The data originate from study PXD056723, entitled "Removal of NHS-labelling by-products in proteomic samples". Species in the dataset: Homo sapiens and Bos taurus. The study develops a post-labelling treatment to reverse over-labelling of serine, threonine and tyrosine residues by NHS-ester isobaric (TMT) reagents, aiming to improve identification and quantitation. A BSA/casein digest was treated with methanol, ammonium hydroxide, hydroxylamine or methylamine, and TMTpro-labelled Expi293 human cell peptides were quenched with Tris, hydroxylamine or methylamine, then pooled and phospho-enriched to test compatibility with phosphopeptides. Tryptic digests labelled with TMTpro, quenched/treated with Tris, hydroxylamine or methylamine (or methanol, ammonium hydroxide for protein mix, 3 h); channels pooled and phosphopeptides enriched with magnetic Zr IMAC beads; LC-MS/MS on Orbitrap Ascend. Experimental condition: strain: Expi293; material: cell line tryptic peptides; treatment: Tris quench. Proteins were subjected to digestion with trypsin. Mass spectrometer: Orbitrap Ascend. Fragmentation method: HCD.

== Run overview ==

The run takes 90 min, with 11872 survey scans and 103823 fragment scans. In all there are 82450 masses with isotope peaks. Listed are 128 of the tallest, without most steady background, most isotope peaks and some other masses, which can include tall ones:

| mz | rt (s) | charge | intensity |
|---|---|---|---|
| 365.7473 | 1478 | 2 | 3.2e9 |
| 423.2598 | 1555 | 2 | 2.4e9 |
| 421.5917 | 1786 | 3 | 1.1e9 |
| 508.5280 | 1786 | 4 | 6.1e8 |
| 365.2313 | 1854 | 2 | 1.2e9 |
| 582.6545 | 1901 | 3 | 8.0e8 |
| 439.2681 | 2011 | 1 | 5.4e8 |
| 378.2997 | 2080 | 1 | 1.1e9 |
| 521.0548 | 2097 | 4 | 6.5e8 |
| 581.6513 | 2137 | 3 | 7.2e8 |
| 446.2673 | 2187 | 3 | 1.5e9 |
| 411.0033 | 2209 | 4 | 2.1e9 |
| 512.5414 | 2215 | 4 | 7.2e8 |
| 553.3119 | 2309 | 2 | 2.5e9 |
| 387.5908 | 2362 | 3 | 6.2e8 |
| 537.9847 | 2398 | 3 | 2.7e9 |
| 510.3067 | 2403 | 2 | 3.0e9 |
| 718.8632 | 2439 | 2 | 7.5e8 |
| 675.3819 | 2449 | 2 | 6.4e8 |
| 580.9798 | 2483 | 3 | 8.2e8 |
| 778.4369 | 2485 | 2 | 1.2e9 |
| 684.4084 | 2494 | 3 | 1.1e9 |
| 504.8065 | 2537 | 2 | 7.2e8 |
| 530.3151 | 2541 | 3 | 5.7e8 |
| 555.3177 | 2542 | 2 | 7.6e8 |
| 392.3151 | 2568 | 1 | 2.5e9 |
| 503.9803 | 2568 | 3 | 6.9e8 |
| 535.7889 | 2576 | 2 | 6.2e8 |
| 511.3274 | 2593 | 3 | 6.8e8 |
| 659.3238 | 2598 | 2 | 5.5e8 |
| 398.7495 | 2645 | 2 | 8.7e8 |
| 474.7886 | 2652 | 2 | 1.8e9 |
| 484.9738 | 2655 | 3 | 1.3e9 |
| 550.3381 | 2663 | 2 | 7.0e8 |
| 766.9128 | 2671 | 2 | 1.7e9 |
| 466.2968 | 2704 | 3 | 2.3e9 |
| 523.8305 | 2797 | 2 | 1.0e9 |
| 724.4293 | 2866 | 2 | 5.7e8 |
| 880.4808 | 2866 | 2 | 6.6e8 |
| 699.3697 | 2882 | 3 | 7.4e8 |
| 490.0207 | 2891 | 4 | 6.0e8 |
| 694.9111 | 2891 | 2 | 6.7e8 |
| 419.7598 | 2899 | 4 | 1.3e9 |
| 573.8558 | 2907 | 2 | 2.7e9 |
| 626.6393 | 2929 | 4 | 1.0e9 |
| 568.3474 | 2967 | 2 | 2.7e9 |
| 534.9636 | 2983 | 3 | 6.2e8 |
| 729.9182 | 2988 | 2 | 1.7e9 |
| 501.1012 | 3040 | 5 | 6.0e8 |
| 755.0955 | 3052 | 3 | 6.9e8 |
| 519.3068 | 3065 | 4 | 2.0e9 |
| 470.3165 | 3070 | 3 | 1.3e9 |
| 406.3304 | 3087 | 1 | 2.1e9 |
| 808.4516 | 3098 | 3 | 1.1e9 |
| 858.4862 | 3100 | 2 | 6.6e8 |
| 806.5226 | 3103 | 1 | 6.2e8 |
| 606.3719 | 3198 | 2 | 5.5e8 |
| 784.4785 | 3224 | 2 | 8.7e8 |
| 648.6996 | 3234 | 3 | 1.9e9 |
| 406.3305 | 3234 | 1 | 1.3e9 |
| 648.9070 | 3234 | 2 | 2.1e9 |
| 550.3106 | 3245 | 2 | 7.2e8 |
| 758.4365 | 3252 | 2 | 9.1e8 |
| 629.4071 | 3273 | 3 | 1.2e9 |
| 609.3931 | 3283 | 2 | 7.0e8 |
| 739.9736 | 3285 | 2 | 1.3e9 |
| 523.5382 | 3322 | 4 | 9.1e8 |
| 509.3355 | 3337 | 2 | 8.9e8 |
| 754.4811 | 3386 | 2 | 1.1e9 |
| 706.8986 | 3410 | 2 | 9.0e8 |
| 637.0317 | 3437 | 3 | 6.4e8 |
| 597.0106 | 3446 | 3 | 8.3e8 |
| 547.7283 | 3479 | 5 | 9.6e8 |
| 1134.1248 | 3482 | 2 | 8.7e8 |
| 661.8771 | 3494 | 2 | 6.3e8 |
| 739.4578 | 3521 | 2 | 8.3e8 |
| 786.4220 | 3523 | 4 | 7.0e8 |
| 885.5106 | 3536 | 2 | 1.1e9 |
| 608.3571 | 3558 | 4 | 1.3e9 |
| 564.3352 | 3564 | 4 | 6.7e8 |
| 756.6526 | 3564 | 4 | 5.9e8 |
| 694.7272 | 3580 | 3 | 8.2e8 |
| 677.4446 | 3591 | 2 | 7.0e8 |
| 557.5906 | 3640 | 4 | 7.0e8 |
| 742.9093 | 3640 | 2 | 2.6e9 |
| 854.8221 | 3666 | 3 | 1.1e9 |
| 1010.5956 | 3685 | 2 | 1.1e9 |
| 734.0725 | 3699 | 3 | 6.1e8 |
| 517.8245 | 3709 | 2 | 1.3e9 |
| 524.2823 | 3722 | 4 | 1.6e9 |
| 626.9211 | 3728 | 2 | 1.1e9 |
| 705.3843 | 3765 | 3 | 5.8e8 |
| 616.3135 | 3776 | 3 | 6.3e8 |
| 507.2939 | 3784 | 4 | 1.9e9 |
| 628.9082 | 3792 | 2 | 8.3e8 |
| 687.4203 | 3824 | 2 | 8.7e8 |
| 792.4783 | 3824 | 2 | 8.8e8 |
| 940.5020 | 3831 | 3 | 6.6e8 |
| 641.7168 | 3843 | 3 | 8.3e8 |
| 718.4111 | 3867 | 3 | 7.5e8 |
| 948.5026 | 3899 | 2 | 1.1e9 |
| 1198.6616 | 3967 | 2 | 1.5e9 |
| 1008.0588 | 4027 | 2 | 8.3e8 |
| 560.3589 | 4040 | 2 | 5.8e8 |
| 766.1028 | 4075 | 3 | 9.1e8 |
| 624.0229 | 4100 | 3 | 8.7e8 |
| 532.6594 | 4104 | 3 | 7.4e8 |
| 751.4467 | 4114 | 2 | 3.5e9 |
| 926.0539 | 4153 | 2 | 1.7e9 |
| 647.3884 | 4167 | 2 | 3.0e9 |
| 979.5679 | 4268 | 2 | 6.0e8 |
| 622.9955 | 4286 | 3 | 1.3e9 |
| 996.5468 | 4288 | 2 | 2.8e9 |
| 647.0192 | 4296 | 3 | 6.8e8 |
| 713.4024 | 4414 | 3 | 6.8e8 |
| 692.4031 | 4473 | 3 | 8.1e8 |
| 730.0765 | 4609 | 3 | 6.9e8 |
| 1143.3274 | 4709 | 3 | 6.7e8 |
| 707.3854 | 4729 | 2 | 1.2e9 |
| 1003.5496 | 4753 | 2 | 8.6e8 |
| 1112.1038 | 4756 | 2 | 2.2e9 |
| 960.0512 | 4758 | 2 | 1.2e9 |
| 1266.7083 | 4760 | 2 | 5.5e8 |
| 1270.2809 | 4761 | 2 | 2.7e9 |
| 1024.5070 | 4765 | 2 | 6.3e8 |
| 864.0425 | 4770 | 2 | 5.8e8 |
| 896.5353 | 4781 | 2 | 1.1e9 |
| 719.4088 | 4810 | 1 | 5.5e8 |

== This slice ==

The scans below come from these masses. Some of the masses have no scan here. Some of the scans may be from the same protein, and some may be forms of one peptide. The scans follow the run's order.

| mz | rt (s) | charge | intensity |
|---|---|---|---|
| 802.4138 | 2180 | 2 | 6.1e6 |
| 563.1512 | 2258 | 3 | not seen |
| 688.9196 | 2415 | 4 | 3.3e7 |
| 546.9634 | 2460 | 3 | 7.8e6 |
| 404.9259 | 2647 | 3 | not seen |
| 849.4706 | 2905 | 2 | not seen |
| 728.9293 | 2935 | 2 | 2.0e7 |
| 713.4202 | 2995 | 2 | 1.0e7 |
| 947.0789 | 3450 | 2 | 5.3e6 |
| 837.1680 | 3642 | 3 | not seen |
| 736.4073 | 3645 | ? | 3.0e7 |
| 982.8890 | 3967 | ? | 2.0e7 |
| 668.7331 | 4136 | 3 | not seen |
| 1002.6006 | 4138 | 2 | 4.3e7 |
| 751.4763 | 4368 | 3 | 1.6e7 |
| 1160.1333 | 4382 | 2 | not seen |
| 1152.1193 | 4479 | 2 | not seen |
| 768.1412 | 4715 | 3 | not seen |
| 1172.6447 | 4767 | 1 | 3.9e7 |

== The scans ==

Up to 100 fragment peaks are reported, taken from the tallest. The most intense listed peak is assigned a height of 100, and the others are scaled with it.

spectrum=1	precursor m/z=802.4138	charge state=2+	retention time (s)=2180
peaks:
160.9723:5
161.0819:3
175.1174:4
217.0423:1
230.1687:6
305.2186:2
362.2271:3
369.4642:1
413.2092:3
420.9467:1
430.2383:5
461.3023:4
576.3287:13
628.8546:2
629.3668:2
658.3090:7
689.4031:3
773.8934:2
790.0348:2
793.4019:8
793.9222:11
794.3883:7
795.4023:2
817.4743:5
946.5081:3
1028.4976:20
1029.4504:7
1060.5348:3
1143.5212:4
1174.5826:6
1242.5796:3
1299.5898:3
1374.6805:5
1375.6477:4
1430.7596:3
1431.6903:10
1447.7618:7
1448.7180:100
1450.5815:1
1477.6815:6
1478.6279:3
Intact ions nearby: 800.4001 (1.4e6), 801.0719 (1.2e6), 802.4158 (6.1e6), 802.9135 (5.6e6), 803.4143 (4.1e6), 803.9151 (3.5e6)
Possible identities: {"(tmtpro)-GVDLQENNPASR": "firm"}
From: Ras-related protein Rab-5C (RAB5C, P51148)
What each peak is: 175.12 y1, 362.23 b1, 413.21 y4-NH3, 430.24 y4, 461.30 b2, 576.33 b3, 658.31 y6, 689.40 b4, 793.40 precursor-H2O++, 793.92 precursor-NH3++, 817.47 b5, 946.51 b6, 1028.50 y9, 1060.53 b7, 1143.52 y10, 1174.58 b8, 1242.58 y11

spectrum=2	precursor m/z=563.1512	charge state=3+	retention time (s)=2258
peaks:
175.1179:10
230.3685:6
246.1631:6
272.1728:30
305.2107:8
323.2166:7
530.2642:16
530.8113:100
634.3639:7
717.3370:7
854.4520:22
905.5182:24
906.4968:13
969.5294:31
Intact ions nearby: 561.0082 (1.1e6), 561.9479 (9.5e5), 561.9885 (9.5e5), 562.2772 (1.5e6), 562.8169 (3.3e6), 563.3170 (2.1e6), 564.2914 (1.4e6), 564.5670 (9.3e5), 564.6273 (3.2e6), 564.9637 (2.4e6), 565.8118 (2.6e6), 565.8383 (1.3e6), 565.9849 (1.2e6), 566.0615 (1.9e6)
Possible identities: no reliable match

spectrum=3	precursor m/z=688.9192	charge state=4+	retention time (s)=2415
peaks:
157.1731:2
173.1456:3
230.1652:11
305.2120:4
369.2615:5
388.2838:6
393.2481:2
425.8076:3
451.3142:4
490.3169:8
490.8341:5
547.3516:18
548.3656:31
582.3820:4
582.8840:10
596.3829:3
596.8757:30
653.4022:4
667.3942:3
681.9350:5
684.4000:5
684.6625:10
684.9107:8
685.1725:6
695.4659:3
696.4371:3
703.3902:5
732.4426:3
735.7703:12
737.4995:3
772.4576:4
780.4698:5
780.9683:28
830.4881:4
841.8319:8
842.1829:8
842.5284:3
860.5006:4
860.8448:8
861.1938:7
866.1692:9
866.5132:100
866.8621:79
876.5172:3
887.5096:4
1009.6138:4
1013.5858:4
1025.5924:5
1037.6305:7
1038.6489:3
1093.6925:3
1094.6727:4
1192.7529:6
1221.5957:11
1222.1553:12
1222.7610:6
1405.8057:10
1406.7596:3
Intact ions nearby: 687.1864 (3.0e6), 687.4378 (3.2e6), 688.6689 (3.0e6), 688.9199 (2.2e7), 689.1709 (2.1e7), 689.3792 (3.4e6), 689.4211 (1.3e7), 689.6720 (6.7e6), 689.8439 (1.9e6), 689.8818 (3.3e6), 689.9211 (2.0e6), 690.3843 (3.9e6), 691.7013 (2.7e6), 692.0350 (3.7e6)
Possible identities: {"(tmtpro)-K(tmtpro)IENVPTGPNNK(tmtpro)PK(tmtpro)": "firm"}
From: Peptidyl-prolyl cis-trans isomerase H (PPIH, O43447)
What each peak is: 305.21 cleaved tag, 369.26 b1++, 425.81 b2++, 451.31 y1, 490.32 b3++, 490.83 y3++, 547.35 b4++, 548.37 y2, 596.88 b5++, 653.40 y6++, 684.66 precursor-NH3++++, 684.91 precursor-NH3++++ M+1, 732.44 y8++, 735.77 b12+++, 737.50 b1, 772.46 y9-NH3++, 780.97 y9++, 830.49 y10++, 887.51 y11++, 1093.69 b4, 1192.75 b5

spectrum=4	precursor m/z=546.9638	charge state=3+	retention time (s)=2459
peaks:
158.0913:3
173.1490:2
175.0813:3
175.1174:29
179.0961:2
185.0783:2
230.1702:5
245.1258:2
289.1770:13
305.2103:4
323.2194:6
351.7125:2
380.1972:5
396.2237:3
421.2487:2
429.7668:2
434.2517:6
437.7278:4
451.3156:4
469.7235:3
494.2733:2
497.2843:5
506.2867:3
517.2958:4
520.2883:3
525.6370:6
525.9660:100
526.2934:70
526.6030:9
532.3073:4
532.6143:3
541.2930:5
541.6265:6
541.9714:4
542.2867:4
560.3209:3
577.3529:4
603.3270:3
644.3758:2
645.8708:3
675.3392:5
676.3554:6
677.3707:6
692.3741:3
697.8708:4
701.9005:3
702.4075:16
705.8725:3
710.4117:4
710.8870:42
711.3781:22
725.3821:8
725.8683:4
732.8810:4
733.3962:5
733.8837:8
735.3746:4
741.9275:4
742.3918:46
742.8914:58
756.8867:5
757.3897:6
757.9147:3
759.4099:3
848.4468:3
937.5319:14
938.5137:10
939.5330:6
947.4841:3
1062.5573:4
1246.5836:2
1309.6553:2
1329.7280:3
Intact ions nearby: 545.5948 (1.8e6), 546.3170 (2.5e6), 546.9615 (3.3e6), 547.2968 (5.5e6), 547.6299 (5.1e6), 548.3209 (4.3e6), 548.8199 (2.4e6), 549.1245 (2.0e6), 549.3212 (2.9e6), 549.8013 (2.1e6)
Possible identities: {"(tmtpro)-ENQTAVDVFRR": "good"}
From: GTP-binding protein Rheb (RHEB, Q15382)
What each peak is: 158.09 y1-NH3, 175.12 y1, 289.18 y4++, 305.21 cleaved tag, 396.22 y6++, 434.25 b1, 541.29 precursor-NH3+++, 541.63 precursor-NH3+++ M+1, 560.32 y4-NH3, 577.35 y4, 603.33 y10++, 675.34 y5-NH3, 676.36 b3, 692.37 y5, 732.88 b10++, 759.41 b4-H2O, 848.45 b5, 1062.56 b7

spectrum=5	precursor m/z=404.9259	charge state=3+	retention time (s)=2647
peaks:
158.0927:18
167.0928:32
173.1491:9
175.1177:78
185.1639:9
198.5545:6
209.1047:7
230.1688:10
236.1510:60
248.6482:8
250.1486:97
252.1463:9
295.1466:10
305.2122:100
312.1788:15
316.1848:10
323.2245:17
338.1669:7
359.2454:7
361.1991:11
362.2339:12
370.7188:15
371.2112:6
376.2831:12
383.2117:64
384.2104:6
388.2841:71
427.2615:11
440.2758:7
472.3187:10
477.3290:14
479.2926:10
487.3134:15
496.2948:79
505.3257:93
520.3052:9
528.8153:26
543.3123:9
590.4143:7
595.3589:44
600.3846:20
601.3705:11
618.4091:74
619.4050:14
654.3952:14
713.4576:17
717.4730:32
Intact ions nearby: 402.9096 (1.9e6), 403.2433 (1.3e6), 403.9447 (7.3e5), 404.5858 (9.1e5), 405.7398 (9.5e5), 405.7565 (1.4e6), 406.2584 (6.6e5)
Possible identities: {"(tmtpro)-TVLVIAHR": "firm"}
From: Antigen peptide transporter 2 (TAP2, Q03519) (or a close relative)
What each peak is: 158.09 y1-NH3, 175.12 y1, 248.65 y4++, 295.15 y2-NH3, 305.21 cleaved tag, 312.18 y2, 383.21 y3, 477.33 a2, 487.31 b2-H2O, 496.29 y4, 505.33 b2, 590.41 a3, 595.36 y5, 618.41 b3, 717.47 b4

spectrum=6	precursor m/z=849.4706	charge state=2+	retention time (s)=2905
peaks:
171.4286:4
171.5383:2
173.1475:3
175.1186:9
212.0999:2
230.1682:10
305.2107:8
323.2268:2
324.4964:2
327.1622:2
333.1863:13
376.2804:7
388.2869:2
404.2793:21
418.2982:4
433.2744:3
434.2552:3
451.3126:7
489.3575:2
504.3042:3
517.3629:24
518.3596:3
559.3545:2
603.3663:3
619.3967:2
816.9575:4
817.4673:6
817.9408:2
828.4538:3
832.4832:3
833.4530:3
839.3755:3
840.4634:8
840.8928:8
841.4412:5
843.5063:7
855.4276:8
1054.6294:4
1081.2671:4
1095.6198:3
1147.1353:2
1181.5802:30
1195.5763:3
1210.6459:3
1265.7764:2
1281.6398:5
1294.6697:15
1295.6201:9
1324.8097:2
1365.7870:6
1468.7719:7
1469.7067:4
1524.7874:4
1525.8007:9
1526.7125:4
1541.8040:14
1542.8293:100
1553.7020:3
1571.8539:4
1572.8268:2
Possible identities: {"(tmtpro)-VLPTQPNPVDASR": "firm"}
From: ER membrane protein complex subunit 1 (EMC1, Q8N766)
What each peak is: 175.12 y1, 305.21 cleaved tag, 327.16 int. PTQ, 333.19 y3, 376.28 a1, 404.28 b1, 517.36 b2, 840.46 precursor-H2O++, 843.51 b5, 855.43 y8, 1054.63 b7, 1181.58 y11, 1294.67 y12, 1365.79 b10

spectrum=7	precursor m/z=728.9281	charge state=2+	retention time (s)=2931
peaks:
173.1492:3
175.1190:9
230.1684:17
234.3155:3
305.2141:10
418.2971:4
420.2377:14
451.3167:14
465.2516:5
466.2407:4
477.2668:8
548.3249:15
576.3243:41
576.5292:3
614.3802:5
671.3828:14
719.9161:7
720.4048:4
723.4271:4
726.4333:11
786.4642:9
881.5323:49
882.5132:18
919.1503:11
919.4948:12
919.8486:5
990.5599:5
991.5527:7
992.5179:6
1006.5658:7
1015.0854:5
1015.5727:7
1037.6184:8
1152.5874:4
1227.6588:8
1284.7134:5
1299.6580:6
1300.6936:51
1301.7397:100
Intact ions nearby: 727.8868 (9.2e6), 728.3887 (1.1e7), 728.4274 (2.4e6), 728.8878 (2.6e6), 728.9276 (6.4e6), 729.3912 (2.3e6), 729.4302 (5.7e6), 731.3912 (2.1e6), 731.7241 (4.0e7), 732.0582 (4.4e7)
Possible identities: {"(tmtpro)-DGVPIGYK(tmtpro)": "firm"}
From: Peptidyl-prolyl cis-trans isomerase H (PPIH, O43447)
What each peak is: 305.21 cleaved tag, 420.24 b1, 451.32 y1, 477.27 b2, 548.32 a3, 576.32 b3, 614.38 y2, 719.92 precursor-H2O++, 720.40 precursor-NH3++, 786.46 b5, 881.53 y5, 1006.57 b7, 1037.62 y7

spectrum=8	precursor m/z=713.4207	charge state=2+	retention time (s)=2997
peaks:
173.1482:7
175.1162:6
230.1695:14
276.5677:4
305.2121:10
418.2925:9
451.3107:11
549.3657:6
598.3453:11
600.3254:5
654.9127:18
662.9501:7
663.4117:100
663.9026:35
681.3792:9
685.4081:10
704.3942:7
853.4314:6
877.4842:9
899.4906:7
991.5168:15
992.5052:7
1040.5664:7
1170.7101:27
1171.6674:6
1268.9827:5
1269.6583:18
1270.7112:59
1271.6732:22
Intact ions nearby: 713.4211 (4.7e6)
Possible identities: no reliable match

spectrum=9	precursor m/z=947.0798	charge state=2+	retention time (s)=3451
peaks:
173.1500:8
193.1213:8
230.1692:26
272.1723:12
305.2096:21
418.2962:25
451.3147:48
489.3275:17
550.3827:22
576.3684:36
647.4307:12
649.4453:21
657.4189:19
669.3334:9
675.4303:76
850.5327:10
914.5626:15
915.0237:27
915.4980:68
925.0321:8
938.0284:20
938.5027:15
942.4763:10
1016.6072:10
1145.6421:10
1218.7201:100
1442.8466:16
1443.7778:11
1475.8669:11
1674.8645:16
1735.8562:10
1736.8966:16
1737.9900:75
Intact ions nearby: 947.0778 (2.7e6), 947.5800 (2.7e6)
Possible identities: {"(tmtpro)-LASVPGSQTVVVK(tmtpro)": "firm"}
From: Podocalyxin (PODXL, O00592)
What each peak is: 305.21 cleaved tag, 418.30 b1, 451.31 y1, 489.33 b2, 550.38 y2, 576.37 b3, 649.45 y3, 657.42 b4-H2O, 675.43 b4, 1145.64 b9, 1218.72 y9, 1442.85 b12, 1475.87 y12

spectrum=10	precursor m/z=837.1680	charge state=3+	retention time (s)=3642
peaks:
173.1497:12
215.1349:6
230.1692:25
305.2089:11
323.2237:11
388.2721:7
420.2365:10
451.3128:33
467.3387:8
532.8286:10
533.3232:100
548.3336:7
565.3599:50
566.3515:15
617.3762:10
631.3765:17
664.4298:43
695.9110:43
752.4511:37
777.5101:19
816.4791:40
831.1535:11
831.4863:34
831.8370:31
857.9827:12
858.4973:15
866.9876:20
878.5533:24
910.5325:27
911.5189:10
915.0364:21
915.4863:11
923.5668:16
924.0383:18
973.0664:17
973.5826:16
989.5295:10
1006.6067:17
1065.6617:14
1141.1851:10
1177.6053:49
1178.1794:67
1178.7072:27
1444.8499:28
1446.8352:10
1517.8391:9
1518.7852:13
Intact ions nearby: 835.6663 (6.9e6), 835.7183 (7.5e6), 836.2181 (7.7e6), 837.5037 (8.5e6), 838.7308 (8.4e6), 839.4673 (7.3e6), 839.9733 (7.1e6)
Possible identities: {"(tmtpro)-NVK(tmtpro)DPVEIQTLVNK(tmtpro)": "firm"}
From: LYR motif-containing protein 4 (LYRM4, Q9HD34)
What each peak is: 451.31 y1, 533.32 b4++, 548.33 y2-NH3, 565.36 y2, 631.38 b6++, 664.43 y3, 695.91 b7++, 752.45 b8++, 777.51 y4, 816.48 b9++, 831.15 precursor-H2O+++, 831.49 precursor-NH3+++, 857.98 b10-H2O++, 858.50 b10-NH3++, 866.99 b10++, 878.55 y5, 915.04 b11-NH3++, 923.57 b11++, 973.07 b12++, 1006.61 y6, 1065.66 b4, 1444.85 y10

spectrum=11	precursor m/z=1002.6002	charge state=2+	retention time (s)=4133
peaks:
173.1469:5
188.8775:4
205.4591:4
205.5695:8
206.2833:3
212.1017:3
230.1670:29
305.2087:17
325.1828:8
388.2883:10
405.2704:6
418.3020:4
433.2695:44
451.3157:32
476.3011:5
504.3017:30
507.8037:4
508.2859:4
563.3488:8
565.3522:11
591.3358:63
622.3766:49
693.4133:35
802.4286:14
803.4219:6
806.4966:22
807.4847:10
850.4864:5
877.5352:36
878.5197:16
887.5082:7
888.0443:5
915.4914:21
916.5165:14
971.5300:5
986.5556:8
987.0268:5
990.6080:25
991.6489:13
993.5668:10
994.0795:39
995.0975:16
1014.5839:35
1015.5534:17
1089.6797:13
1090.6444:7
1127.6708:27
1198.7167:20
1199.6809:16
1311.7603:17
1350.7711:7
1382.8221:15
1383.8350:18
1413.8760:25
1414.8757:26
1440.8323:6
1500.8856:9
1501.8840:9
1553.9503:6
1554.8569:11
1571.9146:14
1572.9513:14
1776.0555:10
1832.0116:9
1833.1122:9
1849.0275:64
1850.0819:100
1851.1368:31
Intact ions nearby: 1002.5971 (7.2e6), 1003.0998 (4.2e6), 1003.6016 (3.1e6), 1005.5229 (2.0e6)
Possible identities: {"(tmtpro)-QASPNIVIALAGNK(tmtpro)": "firm"}
From: Ras-related protein Rab-5C (RAB5C, P51148)
What each peak is: 212.10 int. PN, 305.21 cleaved tag, 325.18 int. PNI, 405.27 a1, 433.27 b1, 451.32 y1, 476.30 a2, 504.30 b2, 563.35 a3, 565.35 y2, 591.34 b3, 622.38 y3, 693.41 y4, 802.43 b5, 806.50 y5, 877.54 y6, 990.61 y7, 994.08 precursor-NH3++, 1014.58 b7, 1089.68 y8, 1127.67 b8, 1198.72 b9, 1311.76 b10, 1382.82 b11, 1383.84 b11 M+1, 1413.88 y11, 1414.88 y11 M+1, 1500.89 y12, 1501.88 y12 M+1, 1571.91 y13

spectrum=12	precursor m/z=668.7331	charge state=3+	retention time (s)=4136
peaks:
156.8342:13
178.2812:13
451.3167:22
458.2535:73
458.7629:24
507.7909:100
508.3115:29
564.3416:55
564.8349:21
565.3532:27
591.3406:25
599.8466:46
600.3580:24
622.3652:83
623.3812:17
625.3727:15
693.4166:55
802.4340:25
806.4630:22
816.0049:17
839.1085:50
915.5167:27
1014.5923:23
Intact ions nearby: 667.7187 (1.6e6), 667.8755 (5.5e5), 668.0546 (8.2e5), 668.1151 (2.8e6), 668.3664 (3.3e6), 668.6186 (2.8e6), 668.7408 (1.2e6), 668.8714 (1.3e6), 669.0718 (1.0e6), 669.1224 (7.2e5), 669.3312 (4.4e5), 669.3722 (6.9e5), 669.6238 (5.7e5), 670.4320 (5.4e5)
Same neutral mass as scan 11, at another charge and at about the same time. The peaks in common include that scan's b3, b5, b7, y1, y2 and y4.
Possible identities: {"(tmtpro)-QASPNIVIALAGNK(tmtpro)": "firm"}
From: Ras-related protein Rab-5C (RAB5C, P51148)
What each peak is: 451.32 y1, 565.35 y2, 591.34 b3, 693.42 y4, 802.43 b5, 915.52 b6, 1014.59 b7

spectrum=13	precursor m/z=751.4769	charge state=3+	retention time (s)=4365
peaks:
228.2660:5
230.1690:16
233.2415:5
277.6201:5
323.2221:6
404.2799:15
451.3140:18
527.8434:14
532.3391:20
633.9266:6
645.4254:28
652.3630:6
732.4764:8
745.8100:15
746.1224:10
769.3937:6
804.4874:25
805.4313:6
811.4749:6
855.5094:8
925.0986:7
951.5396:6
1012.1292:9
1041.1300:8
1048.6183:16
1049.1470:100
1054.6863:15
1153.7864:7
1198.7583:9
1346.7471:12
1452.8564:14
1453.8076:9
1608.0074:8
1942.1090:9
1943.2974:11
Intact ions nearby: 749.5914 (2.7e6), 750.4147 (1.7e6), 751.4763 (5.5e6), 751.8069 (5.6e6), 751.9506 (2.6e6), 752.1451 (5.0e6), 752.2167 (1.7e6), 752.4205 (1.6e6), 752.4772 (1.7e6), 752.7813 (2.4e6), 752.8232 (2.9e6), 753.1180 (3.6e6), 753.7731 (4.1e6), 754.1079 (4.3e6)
Possible identities: {"(tmtpro)-VQIPIMLVGNK(tmtpro)K(tmtpro)": "firm"}
From: GTP-binding protein Rheb (RHEB, Q15382)
What each peak is: 404.28 b1, 451.31 y1, 527.84 y4++, 532.34 b2, 633.93 y6++, 645.43 b3, 745.81 precursor-NH3+++, 925.10 y11++, 1054.69 y4, 1198.76 b8, 1608.01 y9

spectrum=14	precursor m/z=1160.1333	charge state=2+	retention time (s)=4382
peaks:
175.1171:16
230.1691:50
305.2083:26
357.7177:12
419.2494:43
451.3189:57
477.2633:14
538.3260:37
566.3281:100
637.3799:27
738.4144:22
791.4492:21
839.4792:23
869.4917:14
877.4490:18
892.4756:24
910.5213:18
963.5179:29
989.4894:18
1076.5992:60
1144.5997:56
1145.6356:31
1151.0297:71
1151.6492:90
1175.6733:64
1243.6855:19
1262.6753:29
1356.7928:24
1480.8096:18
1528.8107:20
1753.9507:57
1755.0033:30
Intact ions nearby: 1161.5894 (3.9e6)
Possible identities: {"(tmtpro)-NFPQTALVSFATTGEK(tmtpro)": "firm"}
From: ER membrane protein complex subunit 1 (EMC1, Q8N766)
What each peak is: 419.25 b1, 451.32 y1, 538.33 a2, 566.33 b2, 637.38 y3, 791.45 b4, 839.48 y5, 892.48 b5, 910.52 y6, 963.52 b6, 1076.60 b7, 1144.60 y8, 1151.65 precursor-NH3++, 1175.67 b8, 1243.69 y9, 1356.79 y10, 1480.81 b11, 1753.95 y14

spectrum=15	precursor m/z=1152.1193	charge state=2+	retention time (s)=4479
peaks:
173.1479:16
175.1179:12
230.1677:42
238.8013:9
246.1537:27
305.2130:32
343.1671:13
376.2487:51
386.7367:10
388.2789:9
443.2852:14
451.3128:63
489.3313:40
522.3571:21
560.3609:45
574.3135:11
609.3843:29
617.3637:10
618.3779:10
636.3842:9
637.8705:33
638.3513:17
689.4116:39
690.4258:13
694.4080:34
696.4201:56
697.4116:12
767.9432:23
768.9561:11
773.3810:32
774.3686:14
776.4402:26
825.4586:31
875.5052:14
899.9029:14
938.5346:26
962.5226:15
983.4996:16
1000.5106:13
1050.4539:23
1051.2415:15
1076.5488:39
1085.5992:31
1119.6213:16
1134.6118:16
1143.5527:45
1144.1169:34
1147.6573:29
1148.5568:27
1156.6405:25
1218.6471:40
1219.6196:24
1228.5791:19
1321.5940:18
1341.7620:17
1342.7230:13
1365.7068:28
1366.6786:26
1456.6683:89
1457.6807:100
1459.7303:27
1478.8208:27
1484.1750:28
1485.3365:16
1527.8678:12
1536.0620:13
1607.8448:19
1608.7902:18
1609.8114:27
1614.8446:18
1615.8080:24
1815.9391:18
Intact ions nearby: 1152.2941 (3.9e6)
Possible identities: {"(tmtpro)-ALAESWNAAFLESSAK(tmtpro)": "firm"}
From: GTP-binding protein Rheb (RHEB, Q15382)
What each peak is: 305.21 cleaved tag, 376.25 b1, 451.31 y1, 489.33 b2, 522.36 y2, 560.36 b3, 609.38 y3, 689.41 b4, 696.42 y4, 776.44 b5, 825.46 y5, 938.53 y6, 962.52 b6, 1076.55 b7, 1085.60 y7, 1156.64 y8, 1218.65 b9, 1365.71 b10, 1478.82 b11, 1607.84 b12, 1614.84 y12

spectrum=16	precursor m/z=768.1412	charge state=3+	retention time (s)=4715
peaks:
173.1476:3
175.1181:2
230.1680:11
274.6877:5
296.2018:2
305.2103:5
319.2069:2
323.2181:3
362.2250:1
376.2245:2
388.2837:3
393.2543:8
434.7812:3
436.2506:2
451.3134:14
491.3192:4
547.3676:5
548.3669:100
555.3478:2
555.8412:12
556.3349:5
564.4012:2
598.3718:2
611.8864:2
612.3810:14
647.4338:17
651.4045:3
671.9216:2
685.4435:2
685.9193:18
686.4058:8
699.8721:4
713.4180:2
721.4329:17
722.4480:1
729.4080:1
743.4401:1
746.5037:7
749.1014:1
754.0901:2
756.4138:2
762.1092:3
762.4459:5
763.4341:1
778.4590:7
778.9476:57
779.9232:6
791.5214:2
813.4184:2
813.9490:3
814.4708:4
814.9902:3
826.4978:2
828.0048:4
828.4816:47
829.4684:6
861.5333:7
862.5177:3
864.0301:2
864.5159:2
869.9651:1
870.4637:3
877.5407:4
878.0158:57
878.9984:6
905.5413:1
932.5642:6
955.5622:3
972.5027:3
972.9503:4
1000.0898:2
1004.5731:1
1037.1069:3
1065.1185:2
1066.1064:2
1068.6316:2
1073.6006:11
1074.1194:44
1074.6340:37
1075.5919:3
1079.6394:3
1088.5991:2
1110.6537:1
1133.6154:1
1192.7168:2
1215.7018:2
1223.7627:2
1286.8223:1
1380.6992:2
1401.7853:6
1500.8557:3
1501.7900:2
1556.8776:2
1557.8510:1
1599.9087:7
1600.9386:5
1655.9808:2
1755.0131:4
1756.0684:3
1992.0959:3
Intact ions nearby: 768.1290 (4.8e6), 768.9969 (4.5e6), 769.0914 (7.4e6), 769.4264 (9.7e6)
Possible identities: {"(tmtpro)-MK(tmtpro)IELFADVVPK(tmtpro)": "good"}
From: Peptidyl-prolyl cis-trans isomerase H (PPIH, O43447)
What each peak is: 274.69 y2++, 305.21 cleaved tag, 434.78 b2++, 436.25 b1, 451.31 y1, 491.32 b3++, 548.37 y2, 555.84 b4++, 612.38 b5++, 647.43 y3, 685.92 b6++, 721.43 b7++, 746.50 y4, 762.45 precursor-NH3+++, 778.95 b8++, 828.48 b9++, 861.53 y5, 878.02 b10++, 932.56 y6, 1079.64 y7, 1192.72 y8, 1223.76 b5, 1556.88 b8, 1655.98 b9, 1755.01 b10

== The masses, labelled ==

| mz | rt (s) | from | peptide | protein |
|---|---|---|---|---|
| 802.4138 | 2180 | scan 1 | (tmtpro)-GVDLQENNPASR | RAB5C |
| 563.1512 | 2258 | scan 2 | unlabelled | - |
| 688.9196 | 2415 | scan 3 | (tmtpro)-K(tmtpro)IENVPTGPNNK(tmtpro)PK(tmtpro) | PPIH |
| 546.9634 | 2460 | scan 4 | (tmtpro)-ENQTAVDVFRR | RHEB |
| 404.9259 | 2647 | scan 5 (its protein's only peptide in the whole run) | (tmtpro)-TVLVIAHR | TAP2 (or a close relative) (rests on one peptide) |
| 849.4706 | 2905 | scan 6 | (tmtpro)-VLPTQPNPVDASR | EMC1 |
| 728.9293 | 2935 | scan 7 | (tmtpro)-DGVPIGYK(tmtpro) | PPIH |
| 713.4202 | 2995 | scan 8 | unlabelled | - |
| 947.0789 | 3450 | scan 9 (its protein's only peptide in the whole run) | (tmtpro)-LASVPGSQTVVVK(tmtpro) | PODXL (rests on one peptide) |
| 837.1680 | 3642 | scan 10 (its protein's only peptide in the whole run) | (tmtpro)-NVK(tmtpro)DPVEIQTLVNK(tmtpro) | LYRM4 (rests on one peptide) |
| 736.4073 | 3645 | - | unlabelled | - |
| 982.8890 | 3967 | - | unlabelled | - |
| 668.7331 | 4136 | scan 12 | (tmtpro)-QASPNIVIALAGNK(tmtpro) | RAB5C |
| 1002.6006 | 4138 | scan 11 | (tmtpro)-QASPNIVIALAGNK(tmtpro) | RAB5C |
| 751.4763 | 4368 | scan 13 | (tmtpro)-VQIPIMLVGNK(tmtpro)K(tmtpro) | RHEB |
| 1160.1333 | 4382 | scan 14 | (tmtpro)-NFPQTALVSFATTGEK(tmtpro) | EMC1 |
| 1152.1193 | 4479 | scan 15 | (tmtpro)-ALAESWNAAFLESSAK(tmtpro) | RHEB |
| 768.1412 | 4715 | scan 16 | (tmtpro)-MK(tmtpro)IELFADVVPK(tmtpro) | PPIH |
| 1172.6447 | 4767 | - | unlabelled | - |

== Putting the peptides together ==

- Scans 1, 11 and 12: 2 peptides of Ras-related protein Rab-5C (RAB5C, P51148). These scans cover residues 122-135 and 199-210 of its 216 residues.
- Scans 3, 7 and 16: 3 peptides of Peptidyl-prolyl cis-trans isomerase H (PPIH, O43447). These scans cover residues 27-38, 54-61 and 153-166 of its 177 residues.
- Scans 4, 13 and 15: 3 peptides of GTP-binding protein Rheb (RHEB, Q15382). These scans cover residues 110-121 and 136-162 of its 184 residues.
- Scans 6 and 14: 2 peptides of ER membrane protein complex subunit 1 (EMC1, Q8N766). These scans cover residues 276-288 and 315-330 of its 993 residues.